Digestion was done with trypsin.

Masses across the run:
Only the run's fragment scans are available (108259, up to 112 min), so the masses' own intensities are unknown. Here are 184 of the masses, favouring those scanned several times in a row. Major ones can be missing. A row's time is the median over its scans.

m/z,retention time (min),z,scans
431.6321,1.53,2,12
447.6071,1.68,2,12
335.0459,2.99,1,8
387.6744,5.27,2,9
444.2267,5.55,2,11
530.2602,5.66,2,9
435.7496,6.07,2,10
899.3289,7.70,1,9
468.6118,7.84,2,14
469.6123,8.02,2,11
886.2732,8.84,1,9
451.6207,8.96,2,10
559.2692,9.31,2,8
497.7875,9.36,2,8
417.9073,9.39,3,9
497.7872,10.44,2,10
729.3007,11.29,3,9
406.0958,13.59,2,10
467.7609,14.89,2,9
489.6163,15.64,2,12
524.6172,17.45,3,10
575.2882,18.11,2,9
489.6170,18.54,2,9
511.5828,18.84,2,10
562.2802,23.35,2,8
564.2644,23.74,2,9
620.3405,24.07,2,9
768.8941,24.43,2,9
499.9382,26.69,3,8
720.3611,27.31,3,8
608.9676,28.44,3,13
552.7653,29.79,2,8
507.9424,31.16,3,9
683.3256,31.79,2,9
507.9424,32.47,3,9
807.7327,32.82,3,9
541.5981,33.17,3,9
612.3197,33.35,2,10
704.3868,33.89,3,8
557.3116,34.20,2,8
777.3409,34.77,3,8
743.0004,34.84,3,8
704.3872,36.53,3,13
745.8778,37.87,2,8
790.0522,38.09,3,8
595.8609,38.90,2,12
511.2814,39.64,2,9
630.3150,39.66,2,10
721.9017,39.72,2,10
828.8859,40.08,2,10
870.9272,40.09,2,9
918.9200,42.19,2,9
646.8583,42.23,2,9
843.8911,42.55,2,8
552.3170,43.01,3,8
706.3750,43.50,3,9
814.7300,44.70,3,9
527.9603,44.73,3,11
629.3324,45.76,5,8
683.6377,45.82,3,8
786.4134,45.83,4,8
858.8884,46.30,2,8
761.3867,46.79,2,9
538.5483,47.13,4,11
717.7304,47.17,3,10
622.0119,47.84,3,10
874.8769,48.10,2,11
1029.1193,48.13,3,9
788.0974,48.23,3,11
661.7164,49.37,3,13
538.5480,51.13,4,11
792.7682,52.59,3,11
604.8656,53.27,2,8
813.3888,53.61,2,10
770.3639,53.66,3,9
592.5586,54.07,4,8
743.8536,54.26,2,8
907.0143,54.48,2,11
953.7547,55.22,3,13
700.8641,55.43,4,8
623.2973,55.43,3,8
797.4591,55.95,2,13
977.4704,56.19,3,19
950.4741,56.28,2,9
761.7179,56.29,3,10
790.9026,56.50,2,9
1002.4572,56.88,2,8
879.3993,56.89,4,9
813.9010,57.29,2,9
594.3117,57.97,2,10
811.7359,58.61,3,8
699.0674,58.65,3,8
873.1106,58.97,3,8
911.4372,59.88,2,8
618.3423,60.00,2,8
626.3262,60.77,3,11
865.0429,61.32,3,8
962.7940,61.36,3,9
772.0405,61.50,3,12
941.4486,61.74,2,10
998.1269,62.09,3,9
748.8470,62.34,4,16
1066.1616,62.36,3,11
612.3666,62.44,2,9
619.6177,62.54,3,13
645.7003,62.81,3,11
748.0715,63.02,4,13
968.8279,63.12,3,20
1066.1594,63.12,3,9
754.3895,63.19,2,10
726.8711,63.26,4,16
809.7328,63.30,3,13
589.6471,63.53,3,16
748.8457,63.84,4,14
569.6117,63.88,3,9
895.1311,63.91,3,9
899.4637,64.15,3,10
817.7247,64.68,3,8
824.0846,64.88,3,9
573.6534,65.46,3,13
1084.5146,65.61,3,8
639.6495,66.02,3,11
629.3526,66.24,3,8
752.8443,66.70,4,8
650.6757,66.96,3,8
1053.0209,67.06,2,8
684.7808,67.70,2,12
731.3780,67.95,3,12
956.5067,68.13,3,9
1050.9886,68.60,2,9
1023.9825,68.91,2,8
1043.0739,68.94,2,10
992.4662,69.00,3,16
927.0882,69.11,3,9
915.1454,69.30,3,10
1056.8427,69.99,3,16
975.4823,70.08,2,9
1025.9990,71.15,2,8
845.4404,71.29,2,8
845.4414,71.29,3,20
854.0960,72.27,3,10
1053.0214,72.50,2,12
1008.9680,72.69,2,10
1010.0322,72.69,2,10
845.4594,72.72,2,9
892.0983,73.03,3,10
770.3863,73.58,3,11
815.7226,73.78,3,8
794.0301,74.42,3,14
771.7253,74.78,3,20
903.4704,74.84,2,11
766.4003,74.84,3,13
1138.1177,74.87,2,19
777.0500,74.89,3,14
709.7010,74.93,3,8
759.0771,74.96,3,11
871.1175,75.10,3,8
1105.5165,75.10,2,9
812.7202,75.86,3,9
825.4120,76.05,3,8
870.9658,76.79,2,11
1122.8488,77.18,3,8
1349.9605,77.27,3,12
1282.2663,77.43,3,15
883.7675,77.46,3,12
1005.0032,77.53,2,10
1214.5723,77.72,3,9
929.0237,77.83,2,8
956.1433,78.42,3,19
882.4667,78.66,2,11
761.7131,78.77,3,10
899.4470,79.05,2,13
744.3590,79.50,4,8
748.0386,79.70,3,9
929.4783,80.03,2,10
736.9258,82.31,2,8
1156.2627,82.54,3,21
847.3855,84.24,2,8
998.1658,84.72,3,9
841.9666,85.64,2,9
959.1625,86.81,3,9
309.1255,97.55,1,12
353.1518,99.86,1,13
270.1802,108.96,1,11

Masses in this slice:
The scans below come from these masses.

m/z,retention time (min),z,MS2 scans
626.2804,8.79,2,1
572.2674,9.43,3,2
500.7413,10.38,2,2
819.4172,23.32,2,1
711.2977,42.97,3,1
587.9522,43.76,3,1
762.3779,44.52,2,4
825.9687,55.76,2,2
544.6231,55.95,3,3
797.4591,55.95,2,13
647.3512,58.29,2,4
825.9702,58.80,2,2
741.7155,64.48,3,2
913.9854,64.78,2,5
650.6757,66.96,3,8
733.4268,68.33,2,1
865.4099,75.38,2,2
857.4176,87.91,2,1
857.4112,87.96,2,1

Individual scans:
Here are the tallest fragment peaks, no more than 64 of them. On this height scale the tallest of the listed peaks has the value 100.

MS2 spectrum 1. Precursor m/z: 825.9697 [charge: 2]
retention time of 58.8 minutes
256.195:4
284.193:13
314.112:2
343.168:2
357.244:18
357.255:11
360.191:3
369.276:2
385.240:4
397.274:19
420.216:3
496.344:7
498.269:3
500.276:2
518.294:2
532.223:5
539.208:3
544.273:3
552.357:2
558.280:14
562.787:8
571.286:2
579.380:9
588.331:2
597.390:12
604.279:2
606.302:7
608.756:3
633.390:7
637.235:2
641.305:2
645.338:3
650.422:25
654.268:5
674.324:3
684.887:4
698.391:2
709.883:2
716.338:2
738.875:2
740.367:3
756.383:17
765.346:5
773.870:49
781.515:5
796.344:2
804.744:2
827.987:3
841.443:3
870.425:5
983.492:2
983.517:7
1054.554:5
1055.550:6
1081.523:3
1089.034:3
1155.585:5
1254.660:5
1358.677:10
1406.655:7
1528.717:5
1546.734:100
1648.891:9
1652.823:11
Ions assigned:
- 256.195: a2
- 284.193: b2
- 369.276: a3
- 385.240: int(LVTA)
- 397.274: b3
- 496.344: b4
- 558.280: y6
- 579.380: b5-H2O
- 597.390: b5
- 650.422: b6-H2O
- 756.383: y8
- 781.515: b7
- 870.425: y9
- 983.517: y10
- 1054.554: y11
- 1055.550: y11 iso1
- 1155.585: y12
- 1254.660: y13
Peptide call: [Carbamidomethyl]-LILVTAINPTPAGEGK
Match confidence: 0.75

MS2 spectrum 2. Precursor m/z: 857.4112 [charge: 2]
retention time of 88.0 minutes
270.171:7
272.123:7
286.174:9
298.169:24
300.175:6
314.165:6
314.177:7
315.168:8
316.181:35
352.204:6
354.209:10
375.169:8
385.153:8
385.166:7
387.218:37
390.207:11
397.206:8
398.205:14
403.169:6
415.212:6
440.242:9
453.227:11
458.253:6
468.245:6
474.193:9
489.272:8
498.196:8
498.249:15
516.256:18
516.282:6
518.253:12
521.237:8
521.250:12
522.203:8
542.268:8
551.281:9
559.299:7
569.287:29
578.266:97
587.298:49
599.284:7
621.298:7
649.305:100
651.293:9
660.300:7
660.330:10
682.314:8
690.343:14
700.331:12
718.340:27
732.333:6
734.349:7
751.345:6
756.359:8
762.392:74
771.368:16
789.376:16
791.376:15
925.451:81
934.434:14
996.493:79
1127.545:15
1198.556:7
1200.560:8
Ions assigned:
- 272.123: int(AEA)
- 286.174: int(TLA)
- 298.169: b3-H2O
- 316.181: b3
- 387.218: b4
- 390.207: y3
- 498.249: b5-H2O
- 516.256: b5
- 521.250: y4
- 569.287: b6-H2O
- 578.266: y5
- 587.298: b6
- 649.305: y6
- 690.343: a7
- 700.331: b7-H2O
- 718.340: b7
- 756.359: y14^2
- 762.392: y7
- 771.368: b8-H2O
- 789.376: b8
- 925.451: y8
- 934.434: b9-H2O
- 996.493: y9
- 1127.545: y10
- 1198.556: y11
Peptide call: TTLAEAMAYLAGMTNR
Match confidence: 0.99

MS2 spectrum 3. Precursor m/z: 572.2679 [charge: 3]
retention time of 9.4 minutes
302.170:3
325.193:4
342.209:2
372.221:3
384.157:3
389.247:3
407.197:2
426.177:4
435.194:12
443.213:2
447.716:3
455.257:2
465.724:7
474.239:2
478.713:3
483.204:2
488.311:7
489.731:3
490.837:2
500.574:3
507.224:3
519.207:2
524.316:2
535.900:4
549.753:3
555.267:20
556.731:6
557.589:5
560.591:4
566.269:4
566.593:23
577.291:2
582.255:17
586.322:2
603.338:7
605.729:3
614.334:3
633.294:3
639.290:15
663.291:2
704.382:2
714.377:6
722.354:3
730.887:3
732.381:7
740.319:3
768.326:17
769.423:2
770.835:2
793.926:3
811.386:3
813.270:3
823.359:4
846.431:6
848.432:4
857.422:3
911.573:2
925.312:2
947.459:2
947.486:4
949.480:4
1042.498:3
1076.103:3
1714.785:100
Ions assigned:
- 302.170: y5^2
- 342.209: int(VNK)
- 372.221: y3-NH3
- 389.247: y3
- 407.197: a3
- 426.177: b7-H2O^2
- 435.194: b3
- 465.724: y8-NH3^2
- 474.239: y8^2
- 483.204: b8-H2O^2
- 488.311: y4
- 556.731: b9^2
- 566.269: prec-H2O^3
- 566.593: prec-NH3^3
- 582.255: b4
- 586.322: y5-NH3
- 603.338: y5
- 605.729: b10-NH3^2
- 639.290: b5
- 714.377: y6-H2O
- 732.381: y6
- 768.326: b6
- 770.835: y13-H2O^2
- 846.431: y7
- 947.486: y8
- 1714.785: prec
Peptide call: RDYFGETNEDVNKK
Match confidence: 0.99

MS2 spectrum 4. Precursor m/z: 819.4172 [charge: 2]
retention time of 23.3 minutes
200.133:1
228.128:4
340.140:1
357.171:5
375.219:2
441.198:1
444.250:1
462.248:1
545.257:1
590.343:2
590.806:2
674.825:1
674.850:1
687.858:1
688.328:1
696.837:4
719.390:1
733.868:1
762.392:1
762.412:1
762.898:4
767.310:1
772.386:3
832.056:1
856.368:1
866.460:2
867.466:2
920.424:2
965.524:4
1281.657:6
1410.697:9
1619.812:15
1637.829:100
Ions assigned:
- 228.128: b2
- 357.171: b3
- 375.219: y3
- 441.198: b4-NH3
- 444.250: y4-H2O
- 462.248: y4
- 545.257: b5
- 590.343: y5
- 590.806: y10^2
- 688.328: b12-NH3^2
- 696.837: b12^2
- 719.390: y6
- 762.392: y13^2
- 772.386: b7
- 866.460: y7
- 965.524: y8
- 1281.657: y11
- 1410.697: y12
- 1637.829: prec
Peptide call: NIETSQVFEKSEVK
Match confidence: 0.99

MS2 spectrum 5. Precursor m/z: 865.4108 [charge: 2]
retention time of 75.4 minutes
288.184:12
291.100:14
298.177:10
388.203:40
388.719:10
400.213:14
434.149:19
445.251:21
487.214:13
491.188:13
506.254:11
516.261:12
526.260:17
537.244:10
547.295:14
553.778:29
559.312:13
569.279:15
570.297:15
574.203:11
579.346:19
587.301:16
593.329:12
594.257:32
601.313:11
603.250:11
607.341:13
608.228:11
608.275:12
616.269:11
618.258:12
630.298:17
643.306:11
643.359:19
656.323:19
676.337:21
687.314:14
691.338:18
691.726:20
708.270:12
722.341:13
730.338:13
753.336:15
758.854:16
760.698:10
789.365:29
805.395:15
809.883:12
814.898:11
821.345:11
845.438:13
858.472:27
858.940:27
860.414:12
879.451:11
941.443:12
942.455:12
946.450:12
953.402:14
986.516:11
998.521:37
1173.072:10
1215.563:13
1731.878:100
Relative to scan 2, the neutral mass is about 16.00 Da heavier. Shared peaks include that scan's b5, b6 and b8. Moved by the same mass: that scan's y4 to 537.244, y5 to 594.257, y8 to 941.443.
Ions assigned:
- 298.177: b3-H2O
- 516.261: b5
- 537.244: y4
- 569.279: b6-H2O
- 587.301: b6
- 594.257: y5
- 789.365: b8
- 814.898: y15^2
- 941.443: y8
Peptide call: TTLAEAMAYLAGM[Oxidation]TNR
Match confidence: 0.90

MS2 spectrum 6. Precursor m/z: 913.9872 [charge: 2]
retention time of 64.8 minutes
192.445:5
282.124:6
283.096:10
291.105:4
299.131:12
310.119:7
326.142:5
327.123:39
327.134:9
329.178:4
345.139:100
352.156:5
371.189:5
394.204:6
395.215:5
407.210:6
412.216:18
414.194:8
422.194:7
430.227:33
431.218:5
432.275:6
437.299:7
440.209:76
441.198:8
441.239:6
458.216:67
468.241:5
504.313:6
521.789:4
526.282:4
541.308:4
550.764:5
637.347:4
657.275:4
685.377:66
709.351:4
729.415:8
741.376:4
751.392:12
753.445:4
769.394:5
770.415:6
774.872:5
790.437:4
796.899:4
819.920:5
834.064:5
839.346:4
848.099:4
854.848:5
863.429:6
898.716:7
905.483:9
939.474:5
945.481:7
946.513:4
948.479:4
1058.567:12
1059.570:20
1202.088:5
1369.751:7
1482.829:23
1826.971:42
Ions assigned:
- 327.134: b3-H2O
- 329.178: int(NTI)
- 345.139: b3
- 407.210: y8-NH3^2
- 430.227: a4
- 432.275: y4
- 440.209: b4-H2O
- 441.198: b4-NH3
- 458.216: b4
- 685.377: y13^2
- 729.415: y7
- 751.392: b7-H2O
- 769.394: b7
- 905.483: prec-NH3^2
- 945.481: y9
- 1058.567: y10
- 1369.751: y13
- 1482.829: y14
- 1826.971: prec
Peptide call: ENTIPTIIDTPEALTAK
Match confidence: 0.90

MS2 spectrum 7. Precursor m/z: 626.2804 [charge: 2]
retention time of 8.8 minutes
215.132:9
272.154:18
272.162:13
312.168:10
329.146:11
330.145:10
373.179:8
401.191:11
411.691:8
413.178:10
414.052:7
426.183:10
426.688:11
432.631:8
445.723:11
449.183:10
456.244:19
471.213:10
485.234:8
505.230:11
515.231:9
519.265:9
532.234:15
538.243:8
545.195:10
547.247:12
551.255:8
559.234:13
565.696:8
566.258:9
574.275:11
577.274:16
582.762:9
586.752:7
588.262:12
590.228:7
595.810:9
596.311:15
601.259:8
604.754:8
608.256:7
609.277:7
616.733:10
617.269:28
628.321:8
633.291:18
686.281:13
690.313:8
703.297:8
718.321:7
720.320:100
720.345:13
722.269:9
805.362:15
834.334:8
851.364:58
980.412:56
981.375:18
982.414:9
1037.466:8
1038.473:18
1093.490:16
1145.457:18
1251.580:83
Ions assigned:
- 272.162: b3
- 373.179: y3-H2O
- 426.183: y7^2
- 426.688: y7^2 iso1
- 505.230: y4
- 532.234: b5
- 538.243: y9-H2O^2
- 547.247: y9^2
- 582.762: y10^2
- 601.259: b6-H2O
- 617.269: prec-H2O^2
- 633.291: y5
- 703.297: y6-NH3
- 720.320: y6
- 834.334: y7-NH3
- 851.364: y7
- 980.412: y8
- 1093.490: y9
Peptide call: SALEMSQNSER
Match confidence: 0.99

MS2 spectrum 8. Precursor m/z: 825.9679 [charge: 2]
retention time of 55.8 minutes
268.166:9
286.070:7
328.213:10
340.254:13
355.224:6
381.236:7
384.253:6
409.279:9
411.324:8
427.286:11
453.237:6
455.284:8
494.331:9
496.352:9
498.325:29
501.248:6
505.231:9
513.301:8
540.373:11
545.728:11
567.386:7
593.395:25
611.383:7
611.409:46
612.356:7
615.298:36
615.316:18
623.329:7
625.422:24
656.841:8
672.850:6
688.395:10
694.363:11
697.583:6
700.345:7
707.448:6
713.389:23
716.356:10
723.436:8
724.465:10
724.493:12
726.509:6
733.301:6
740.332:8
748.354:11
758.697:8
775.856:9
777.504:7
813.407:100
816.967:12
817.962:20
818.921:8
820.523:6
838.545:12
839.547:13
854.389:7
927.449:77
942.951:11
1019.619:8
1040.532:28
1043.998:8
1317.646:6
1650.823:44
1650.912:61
Ions assigned:
- 340.254: b3
- 540.373: b5
- 593.395: b6-H2O
- 611.409: b6
- 716.356: y7
- 724.493: b7
- 813.407: y8
- 816.967: prec-H2O^2
- 820.523: b8-H2O
- 927.449: y9
- 1040.532: y10
Peptide call: LILVTAINPTPAGE[Carbamidomethyl]GK
Match confidence: 0.35

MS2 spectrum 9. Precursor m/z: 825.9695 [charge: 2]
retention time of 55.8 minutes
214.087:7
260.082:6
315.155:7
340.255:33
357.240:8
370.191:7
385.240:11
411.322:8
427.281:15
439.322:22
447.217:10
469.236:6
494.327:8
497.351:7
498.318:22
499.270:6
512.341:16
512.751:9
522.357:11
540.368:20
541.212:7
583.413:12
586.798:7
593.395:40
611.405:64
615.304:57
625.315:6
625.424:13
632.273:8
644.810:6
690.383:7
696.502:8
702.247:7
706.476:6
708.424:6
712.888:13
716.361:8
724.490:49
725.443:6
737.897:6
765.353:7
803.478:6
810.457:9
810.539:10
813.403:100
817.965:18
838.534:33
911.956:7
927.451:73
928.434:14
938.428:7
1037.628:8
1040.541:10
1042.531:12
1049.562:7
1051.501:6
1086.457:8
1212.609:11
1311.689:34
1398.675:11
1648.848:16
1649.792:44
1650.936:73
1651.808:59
Ions assigned:
- 340.255: b3
- 385.240: int(LVTA)
- 439.322: b4
- 447.217: y4
- 522.357: b5-H2O
- 540.368: b5
- 583.413: a6
- 593.395: b6-H2O
- 611.405: b6
- 615.304: y6
- 706.476: b7-H2O
- 712.888: y14^2
- 716.361: y7
- 724.490: b7
- 810.539: a8
- 813.403: y8
- 838.534: b8
- 927.451: y9
- 1040.541: y10
- 1212.609: y12
- 1311.689: y13
- 1650.936: prec
Peptide call: LILVTAINPTPAGE[Carbamidomethyl]GK
Match confidence: 0.70

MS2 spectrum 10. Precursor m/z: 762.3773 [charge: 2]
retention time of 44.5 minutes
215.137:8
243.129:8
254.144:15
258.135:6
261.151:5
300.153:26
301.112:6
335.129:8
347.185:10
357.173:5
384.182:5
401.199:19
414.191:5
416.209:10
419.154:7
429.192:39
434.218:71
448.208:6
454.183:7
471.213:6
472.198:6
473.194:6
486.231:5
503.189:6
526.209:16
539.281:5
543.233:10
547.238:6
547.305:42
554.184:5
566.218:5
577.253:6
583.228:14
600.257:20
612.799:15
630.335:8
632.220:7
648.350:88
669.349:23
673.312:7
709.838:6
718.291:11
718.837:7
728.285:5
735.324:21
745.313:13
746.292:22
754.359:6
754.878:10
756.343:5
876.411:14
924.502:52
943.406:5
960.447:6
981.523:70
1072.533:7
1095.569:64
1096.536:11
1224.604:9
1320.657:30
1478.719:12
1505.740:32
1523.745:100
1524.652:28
Ions assigned:
- 215.137: int(LT)
- 300.153: b3
- 301.112: int(ENG)
- 347.185: y3
- 357.173: int(LEN)
- 401.199: a4
- 416.209: y4-H2O
- 429.192: b4
- 434.218: y4
- 472.198: int(DLEN)
- 526.209: b5-NH3
- 539.281: y10-H2O^2
- 543.233: b5
- 547.305: y5
- 583.228: b6-NH3
- 600.257: b6
- 612.799: y11^2
- 630.335: y6-H2O
- 648.350: y6
- 669.349: y12^2
- 745.313: b7-H2O
- 746.292: b7-NH3
- 876.411: b8
- 924.502: y8
- 960.447: b9-NH3
- 981.523: y9
- 1072.533: b10-H2O
- 1095.569: y10
- 1224.604: y11
- 1320.657: y12-NH3
- 1523.745: prec
Peptide call: ADLENGYLTISAEK
Match confidence: 0.99

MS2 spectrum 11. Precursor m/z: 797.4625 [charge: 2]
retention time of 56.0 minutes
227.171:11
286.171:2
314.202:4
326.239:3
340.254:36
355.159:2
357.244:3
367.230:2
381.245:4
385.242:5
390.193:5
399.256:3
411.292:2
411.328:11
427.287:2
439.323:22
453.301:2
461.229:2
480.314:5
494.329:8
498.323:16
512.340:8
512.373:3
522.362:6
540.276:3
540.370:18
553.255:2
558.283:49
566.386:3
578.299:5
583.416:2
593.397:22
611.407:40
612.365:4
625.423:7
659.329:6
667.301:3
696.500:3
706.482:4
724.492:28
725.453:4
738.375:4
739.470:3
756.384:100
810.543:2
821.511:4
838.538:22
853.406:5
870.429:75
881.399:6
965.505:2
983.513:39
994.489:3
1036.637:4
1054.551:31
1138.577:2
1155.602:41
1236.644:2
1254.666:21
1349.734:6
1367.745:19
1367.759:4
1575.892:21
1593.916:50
Ions assigned:
- 227.171: b2
- 326.239: int(ILV)
- 340.254: b3
- 355.159: int(PAGE)
- 385.242: int(LVTA)
- 390.193: y4
- 411.328: a4
- 427.287: int(ILVT)
- 439.323: b4
- 461.229: y5
- 512.373: a5
- 522.362: b5-H2O
- 540.276: y6-H2O
- 540.370: b5
- 553.255: int(PTPAGE)
- 558.283: y6
- 578.299: y12^2
- 583.416: a6
- 593.397: b6-H2O
- 611.407: b6
- 659.329: y7
- 696.500: a7
- 706.482: b7-H2O
- 724.492: b7
- 738.375: y8-H2O
- 756.384: y8
- 810.543: a8
- 821.511: b8-NH3
- 838.538: b8
- 853.406: y9-NH3
- 870.429: y9
- 965.505: y10-H2O
- 983.513: y10
- 1036.637: b10
- 1054.551: y11
- 1138.577: y12-NH3
- 1155.602: y12
- 1236.644: y13-H2O
- 1254.666: y13
- 1349.734: y14-H2O
- 1367.759: y14
- 1593.916: prec
Peptide call: LILVTAINPTPAGEGK
Match confidence: 0.99

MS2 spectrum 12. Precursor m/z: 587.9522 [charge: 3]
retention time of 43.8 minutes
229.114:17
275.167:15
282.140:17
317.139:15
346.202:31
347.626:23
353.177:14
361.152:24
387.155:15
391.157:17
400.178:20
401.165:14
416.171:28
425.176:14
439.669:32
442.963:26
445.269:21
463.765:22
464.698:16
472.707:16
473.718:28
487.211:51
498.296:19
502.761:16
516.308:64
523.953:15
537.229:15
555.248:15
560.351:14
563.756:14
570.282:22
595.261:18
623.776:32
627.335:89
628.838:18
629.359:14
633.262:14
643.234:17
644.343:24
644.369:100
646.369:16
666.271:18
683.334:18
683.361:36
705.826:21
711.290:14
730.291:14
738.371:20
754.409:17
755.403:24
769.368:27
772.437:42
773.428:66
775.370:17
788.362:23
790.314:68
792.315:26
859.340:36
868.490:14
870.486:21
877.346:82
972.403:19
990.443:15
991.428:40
Ions assigned:
- 275.167: y3
- 387.155: b6-NH3^2
- 391.157: int(NFE)
- 445.269: y5
- 487.211: b8-NH3^2
- 516.308: y6
- 623.776: b10^2
- 627.335: y7-NH3
- 644.369: y7
- 755.403: y8-NH3
- 772.437: y8
- 790.314: b6
- 859.340: b7-H2O
- 868.490: y9-NH3
- 877.346: b7
- 972.403: b8-H2O
- 990.443: b8
Peptide call: FDHNFESLQQAVAAGK
Match confidence: 0.90

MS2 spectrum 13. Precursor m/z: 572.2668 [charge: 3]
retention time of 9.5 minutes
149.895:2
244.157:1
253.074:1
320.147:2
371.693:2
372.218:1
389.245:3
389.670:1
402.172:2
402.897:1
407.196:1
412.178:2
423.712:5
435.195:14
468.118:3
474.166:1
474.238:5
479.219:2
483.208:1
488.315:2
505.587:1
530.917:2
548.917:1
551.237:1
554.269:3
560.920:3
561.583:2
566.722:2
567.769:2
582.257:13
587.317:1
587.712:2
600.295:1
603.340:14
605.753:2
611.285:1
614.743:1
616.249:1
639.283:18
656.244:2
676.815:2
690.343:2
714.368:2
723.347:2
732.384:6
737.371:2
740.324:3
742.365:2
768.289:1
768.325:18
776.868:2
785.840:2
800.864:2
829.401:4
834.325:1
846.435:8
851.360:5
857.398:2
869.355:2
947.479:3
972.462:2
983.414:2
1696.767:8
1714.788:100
The same precursor as scan 3 and at about the same time. Shared peaks include scan 3's b6, y3, y4, y5, y6, y7, y8 and y8^2.
Ions assigned:
- 320.147: b5^2
- 372.218: y3-NH3
- 389.245: y3
- 407.196: a3
- 423.712: y7^2
- 435.195: b3
- 474.238: y8^2
- 483.208: b8-H2O^2
- 488.315: y4
- 554.269: a4
- 582.257: b4
- 603.340: y5
- 611.285: a5
- 639.283: b5
- 714.368: y6-H2O
- 732.384: y6
- 768.325: b6
- 829.401: y7-NH3
- 846.435: y7
- 851.360: b7-H2O
- 947.479: y8
- 983.414: b8
- 1714.788: prec
Peptide call: RDYFGETNEDVNKK
Match confidence: 0.99

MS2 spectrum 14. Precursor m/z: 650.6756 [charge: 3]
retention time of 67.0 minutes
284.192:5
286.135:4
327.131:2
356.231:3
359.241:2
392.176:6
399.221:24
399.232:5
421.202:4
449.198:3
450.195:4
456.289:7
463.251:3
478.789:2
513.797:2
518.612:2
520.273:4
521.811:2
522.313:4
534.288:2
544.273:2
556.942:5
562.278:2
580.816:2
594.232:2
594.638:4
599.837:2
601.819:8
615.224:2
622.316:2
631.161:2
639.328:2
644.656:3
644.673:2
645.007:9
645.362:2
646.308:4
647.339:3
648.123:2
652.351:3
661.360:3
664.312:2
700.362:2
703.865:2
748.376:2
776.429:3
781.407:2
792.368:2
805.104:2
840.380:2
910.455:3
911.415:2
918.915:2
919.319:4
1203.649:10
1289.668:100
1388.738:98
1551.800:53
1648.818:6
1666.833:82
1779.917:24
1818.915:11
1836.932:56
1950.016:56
Ions assigned:
- 284.192: b3
- 356.231: y6^2
- 359.241: y3
- 392.176: int(LDY)
- 399.221: b4
- 449.198: int(GLDY)
- 456.289: y4
- 521.811: y9^2
- 534.288: a5
- 544.273: b5-H2O
- 562.278: b5
- 601.819: y10^2
- 644.673: prec-H2O^3
- 645.007: prec-NH3^3
- 661.360: b6
- 748.376: b7
- 910.455: y16-NH3^2
- 1289.668: y11
- 1388.738: y12
- 1551.800: y13
- 1648.818: y14-H2O
- 1666.833: y14
- 1779.917: y15
- 1818.915: y16-H2O
- 1836.932: y16
- 1950.016: prec
Peptide call: IGLDYVSC[Carbamidomethyl]SPFRVPIAR
Match confidence: 0.99

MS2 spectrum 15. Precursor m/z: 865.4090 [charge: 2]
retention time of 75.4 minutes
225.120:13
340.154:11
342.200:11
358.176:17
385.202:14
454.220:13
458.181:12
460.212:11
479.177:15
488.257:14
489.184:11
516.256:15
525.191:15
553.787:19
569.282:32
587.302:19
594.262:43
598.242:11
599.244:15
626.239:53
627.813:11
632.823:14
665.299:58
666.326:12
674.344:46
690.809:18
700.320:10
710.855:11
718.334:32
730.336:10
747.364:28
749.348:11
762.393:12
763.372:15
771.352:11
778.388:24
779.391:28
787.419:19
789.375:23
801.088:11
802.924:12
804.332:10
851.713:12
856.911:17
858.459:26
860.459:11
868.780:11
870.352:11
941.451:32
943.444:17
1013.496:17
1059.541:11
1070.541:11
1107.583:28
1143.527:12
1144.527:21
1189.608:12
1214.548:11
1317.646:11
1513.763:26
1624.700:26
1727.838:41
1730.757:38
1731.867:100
The same precursor as scan 5 and at about the same time. Recurring here: scan 5's b5, b6, b8, y5 and y8.
Ions assigned:
- 516.256: b5
- 569.282: b6-H2O
- 587.302: b6
- 594.262: y5
- 665.299: y6
- 700.320: b7-H2O
- 718.334: b7
- 771.352: b8-H2O
- 778.388: y7
- 789.375: b8
- 856.911: prec-NH3^2
- 941.451: y8
- 1143.527: y10
- 1214.548: y11
Peptide call: TTLAEAMAYLAGM[Oxidation]TNR
Match confidence: 0.90

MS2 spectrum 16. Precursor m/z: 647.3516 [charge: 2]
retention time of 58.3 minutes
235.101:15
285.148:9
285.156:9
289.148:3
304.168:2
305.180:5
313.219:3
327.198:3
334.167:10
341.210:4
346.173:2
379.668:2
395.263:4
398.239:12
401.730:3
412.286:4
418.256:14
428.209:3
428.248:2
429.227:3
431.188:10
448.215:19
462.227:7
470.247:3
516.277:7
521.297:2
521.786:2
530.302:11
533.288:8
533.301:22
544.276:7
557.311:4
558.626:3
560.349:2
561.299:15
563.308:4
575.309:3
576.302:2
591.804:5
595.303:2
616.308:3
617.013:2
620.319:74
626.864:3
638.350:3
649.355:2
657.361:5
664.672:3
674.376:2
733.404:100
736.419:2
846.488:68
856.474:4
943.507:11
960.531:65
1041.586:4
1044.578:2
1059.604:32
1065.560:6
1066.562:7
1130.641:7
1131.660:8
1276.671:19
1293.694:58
Ions assigned:
- 285.156: int(AVN)
- 305.180: y3
- 327.198: int(VNL)
- 398.239: int(AVNL)
- 418.256: y4
- 428.248: int(NLLS)
- 431.188: b4-NH3
- 448.215: b4
- 521.297: y10-H2O^2
- 521.786: y10-NH3^2
- 530.302: y10^2
- 533.288: y5
- 533.301: a5
- 544.276: b5-NH3
- 557.311: y11-NH3^2
- 561.299: b5
- 620.319: y6
- 638.350: prec-H2O^2
- 657.361: b6-NH3
- 674.376: b6
- 733.404: y7
- 846.488: y8
- 943.507: y9-NH3
- 960.531: y9
- 1041.586: y10-H2O
- 1059.604: y10
- 1130.641: y11
- 1293.694: prec
Peptide call: YAVNLLSDLGTK
Match confidence: 0.99

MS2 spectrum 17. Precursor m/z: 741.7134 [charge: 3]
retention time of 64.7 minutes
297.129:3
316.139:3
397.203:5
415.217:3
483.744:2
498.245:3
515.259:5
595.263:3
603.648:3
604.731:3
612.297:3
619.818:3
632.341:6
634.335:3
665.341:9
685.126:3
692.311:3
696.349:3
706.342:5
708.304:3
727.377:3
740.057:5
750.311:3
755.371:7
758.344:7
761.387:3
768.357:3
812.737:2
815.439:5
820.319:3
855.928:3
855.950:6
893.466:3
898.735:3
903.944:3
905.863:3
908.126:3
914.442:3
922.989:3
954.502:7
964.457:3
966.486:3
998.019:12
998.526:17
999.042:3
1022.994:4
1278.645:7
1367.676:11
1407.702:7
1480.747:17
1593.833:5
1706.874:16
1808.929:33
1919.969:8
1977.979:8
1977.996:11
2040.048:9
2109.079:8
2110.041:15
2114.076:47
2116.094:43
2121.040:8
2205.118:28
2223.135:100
Ions assigned:
- 397.203: b4-H2O
- 415.217: b4
- 498.245: b5-H2O
- 612.297: b6-H2O
- 619.818: y11^2
- 696.349: b13-NH3^2
- 815.439: y7
- 954.502: y17^2
- 998.019: y18^2
- 998.526: y18^2 iso1
- 1367.676: y12
- 1480.747: y13
- 1593.833: y14
- 1808.929: y16
- 1977.996: y18-NH3
- 2110.041: y19
- 2223.135: prec
Peptide call: IDSVTNLLEQGHTPESLLEK
Match confidence: 0.90

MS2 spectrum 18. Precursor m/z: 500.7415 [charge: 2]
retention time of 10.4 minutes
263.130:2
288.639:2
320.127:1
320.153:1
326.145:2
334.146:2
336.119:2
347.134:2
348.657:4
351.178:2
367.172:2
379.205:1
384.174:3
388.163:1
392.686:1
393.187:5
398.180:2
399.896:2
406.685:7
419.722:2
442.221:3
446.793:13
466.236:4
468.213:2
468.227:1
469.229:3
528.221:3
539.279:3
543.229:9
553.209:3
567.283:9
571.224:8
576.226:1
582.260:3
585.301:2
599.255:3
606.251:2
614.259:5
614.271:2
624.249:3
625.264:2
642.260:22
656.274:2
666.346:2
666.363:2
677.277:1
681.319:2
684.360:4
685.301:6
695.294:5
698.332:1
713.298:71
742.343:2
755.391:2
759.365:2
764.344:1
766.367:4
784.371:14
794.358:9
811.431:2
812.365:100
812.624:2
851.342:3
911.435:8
Ions assigned:
- 320.127: int(MTS)
- 326.145: int(TSH)
- 347.134: b4
- 379.205: int(HAAV)
- 406.685: b9^2
- 543.229: a6
- 553.209: b6-H2O
- 571.224: b6
- 624.249: b7-H2O
- 642.260: b7
- 685.301: a8
- 695.294: b8-H2O
- 713.298: b8
- 755.391: y8
- 784.371: a9
- 794.358: b9-H2O
- 812.365: b9
- 911.435: b10
Peptide call: GGMTSHAAVVA
Match confidence: 0.99

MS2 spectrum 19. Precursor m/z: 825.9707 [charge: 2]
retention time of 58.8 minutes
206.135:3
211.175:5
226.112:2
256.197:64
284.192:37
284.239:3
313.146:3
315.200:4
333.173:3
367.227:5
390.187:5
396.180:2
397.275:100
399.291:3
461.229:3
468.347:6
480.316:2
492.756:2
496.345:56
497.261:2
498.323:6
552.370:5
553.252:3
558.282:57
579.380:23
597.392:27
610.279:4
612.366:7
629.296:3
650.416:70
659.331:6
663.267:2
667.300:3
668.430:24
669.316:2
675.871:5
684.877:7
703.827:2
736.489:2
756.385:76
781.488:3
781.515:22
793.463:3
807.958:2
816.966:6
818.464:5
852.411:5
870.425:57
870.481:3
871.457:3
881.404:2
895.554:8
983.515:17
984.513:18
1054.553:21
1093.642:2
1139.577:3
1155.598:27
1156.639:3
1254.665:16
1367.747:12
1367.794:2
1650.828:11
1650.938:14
Against scan 11, this peptide measures about 57.02 Da heavier. The peaks in common include that scan's y7, y8, y9, y10, y11, y12, y13 and y14. Shifted by that mass: that scan's b2 to 284.192, b3 to 397.275, b4 to 496.345, b5 to 597.392, b6 to 668.430.
Ions assigned:
- 256.197: a2
- 284.192: b2
- 313.146: int(NPT)
- 333.173: y3
- 397.275: b3
- 461.229: y5
- 468.347: a4
- 496.345: b4
- 558.282: y6
- 579.380: b5-H2O
- 597.392: b5
- 650.416: b6-H2O
- 659.331: y7
- 668.430: b6
- 675.871: y14-NH3^2
- 756.385: y8
- 781.515: b7
- 816.966: prec-H2O^2
- 852.411: y9-H2O
- 870.425: y9
- 895.554: b8
- 983.515: y10
- 984.513: y10 iso1
- 1054.553: y11
- 1093.642: b10
- 1155.598: y12
- 1254.665: y13
- 1367.747: y14
- 1650.938: prec
Peptide call: [Carbamidomethyl]-LILVTAINPTPAGEGK
Match confidence: 0.75

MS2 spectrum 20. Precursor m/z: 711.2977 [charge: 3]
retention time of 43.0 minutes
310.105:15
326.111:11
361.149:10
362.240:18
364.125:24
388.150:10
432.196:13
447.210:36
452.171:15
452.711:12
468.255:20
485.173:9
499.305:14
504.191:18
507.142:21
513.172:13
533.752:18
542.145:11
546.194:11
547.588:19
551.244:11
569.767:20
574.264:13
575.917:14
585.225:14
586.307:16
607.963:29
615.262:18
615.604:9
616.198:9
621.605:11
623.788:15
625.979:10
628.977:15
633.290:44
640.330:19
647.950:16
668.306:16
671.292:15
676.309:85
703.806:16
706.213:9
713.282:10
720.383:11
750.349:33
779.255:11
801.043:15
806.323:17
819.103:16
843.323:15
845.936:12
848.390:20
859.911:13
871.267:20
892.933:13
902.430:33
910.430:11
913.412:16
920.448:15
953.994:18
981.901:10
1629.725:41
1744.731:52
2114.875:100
Ions assigned:
- 362.240: y3
- 388.150: b4
- 616.198: b6-H2O
- 623.788: y10-H2O^2
- 640.330: y5
- 668.306: y11^2
- 779.255: b7-H2O
- 902.430: y7
- 1629.725: y13
- 1744.731: y14
Peptide call: GDNTDMYAQAYFDYDSKK
Match confidence: 0.75

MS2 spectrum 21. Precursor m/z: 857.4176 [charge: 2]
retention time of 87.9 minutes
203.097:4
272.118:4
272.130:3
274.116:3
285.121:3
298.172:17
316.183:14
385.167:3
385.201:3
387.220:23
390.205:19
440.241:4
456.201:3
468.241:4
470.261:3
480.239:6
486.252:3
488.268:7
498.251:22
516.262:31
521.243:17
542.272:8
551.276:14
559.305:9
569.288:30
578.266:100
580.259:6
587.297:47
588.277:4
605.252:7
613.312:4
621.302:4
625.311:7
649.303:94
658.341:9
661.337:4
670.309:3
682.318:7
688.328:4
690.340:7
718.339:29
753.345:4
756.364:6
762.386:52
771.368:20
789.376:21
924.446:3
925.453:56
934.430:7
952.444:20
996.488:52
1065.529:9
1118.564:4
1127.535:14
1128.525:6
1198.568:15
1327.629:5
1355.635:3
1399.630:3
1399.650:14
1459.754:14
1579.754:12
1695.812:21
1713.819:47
The same precursor as scan 2 and at about the same time. The peaks in common include that scan's y5, y6, y7, y8, y9, y10, y11 and y14^2.
Ions assigned:
- 272.130: y2-NH3
- 298.172: b3-H2O
- 316.183: b3
- 387.220: b4
- 390.205: y3
- 488.268: a5
- 498.251: b5-H2O
- 516.262: b5
- 521.243: y4
- 559.305: a6
- 569.288: b6-H2O
- 578.266: y5
- 587.297: b6
- 649.303: y6
- 690.340: a7
- 718.339: b7
- 756.364: y14^2
- 762.386: y7
- 771.368: b8-H2O
- 789.376: b8
- 924.446: a9
- 925.453: y8
- 934.430: b9-H2O
- 952.444: b9
- 996.488: y9
- 1065.529: b10
- 1118.564: b11-H2O
- 1127.535: y10
- 1198.568: y11
- 1713.819: prec
Peptide call: TTLAEAMAYLAGMTNR
Match confidence: 0.99

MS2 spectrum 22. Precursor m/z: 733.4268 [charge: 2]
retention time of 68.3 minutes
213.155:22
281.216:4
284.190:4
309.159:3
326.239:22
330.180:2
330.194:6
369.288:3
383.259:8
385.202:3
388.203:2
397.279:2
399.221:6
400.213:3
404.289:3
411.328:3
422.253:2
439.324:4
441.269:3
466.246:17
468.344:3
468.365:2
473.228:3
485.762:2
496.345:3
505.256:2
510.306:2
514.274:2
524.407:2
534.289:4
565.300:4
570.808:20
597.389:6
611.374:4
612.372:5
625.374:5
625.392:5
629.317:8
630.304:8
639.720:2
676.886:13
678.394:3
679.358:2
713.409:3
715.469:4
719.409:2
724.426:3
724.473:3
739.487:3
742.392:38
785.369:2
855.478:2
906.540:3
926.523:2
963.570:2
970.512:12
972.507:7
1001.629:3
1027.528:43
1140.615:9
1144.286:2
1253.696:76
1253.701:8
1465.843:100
Ions assigned:
- 326.239: b3
- 399.221: int(LLGD)
- 439.324: b4
- 466.246: y4
- 485.762: y8^2
- 496.345: b5
- 505.256: y9-H2O^2
- 514.274: y9^2
- 570.808: y10^2
- 611.374: b6
- 629.317: y5
- 676.886: y12^2
- 724.426: prec-H2O^2
- 724.473: b7
- 742.392: y6
- 855.478: y7
- 970.512: y8
- 1027.528: y9
- 1140.615: y10
- 1253.701: y11
- 1465.843: prec
Peptide call: LVLLGDLLYHGPR
Match confidence: 0.99

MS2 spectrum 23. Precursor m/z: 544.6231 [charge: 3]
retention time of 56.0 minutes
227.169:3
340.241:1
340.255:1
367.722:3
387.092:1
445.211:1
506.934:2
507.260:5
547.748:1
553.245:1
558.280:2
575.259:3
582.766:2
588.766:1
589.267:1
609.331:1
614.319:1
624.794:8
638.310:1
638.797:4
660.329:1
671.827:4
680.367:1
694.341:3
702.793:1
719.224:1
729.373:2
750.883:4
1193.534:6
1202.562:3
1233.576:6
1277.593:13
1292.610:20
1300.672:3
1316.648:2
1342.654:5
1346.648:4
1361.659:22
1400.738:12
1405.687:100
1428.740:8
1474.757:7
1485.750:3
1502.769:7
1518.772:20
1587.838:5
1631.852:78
Ions assigned: none
Peptide call: no reliable match

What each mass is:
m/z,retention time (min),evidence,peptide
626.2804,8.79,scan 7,SALEMSQNSER
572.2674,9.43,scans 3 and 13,RDYFGETNEDVNKK
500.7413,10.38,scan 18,GGMTSHAAVVA
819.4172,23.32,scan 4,NIETSQVFEKSEVK
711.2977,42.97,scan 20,GDNTDMYAQAYFDYDSKK (uncertain)
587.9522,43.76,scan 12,FDHNFESLQQAVAAGK
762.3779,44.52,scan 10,ADLENGYLTISAEK
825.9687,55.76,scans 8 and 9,LILVTAINPTPAGE[Carbamidomethyl]GK (uncertain)
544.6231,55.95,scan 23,unlabelled
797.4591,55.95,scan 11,LILVTAINPTPAGEGK
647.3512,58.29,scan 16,YAVNLLSDLGTK
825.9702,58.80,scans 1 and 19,[Carbamidomethyl]-LILVTAINPTPAGEGK (uncertain)
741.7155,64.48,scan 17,IDSVTNLLEQGHTPESLLEK
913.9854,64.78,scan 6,ENTIPTIIDTPEALTAK
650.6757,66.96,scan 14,IGLDYVSC[Carbamidomethyl]SPFRVPIAR
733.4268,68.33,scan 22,LVLLGDLLYHGPR
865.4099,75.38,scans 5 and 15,TTLAEAMAYLAGM[Oxidation]TNR
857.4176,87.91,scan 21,TTLAEAMAYLAGMTNR
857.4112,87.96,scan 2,TTLAEAMAYLAGMTNR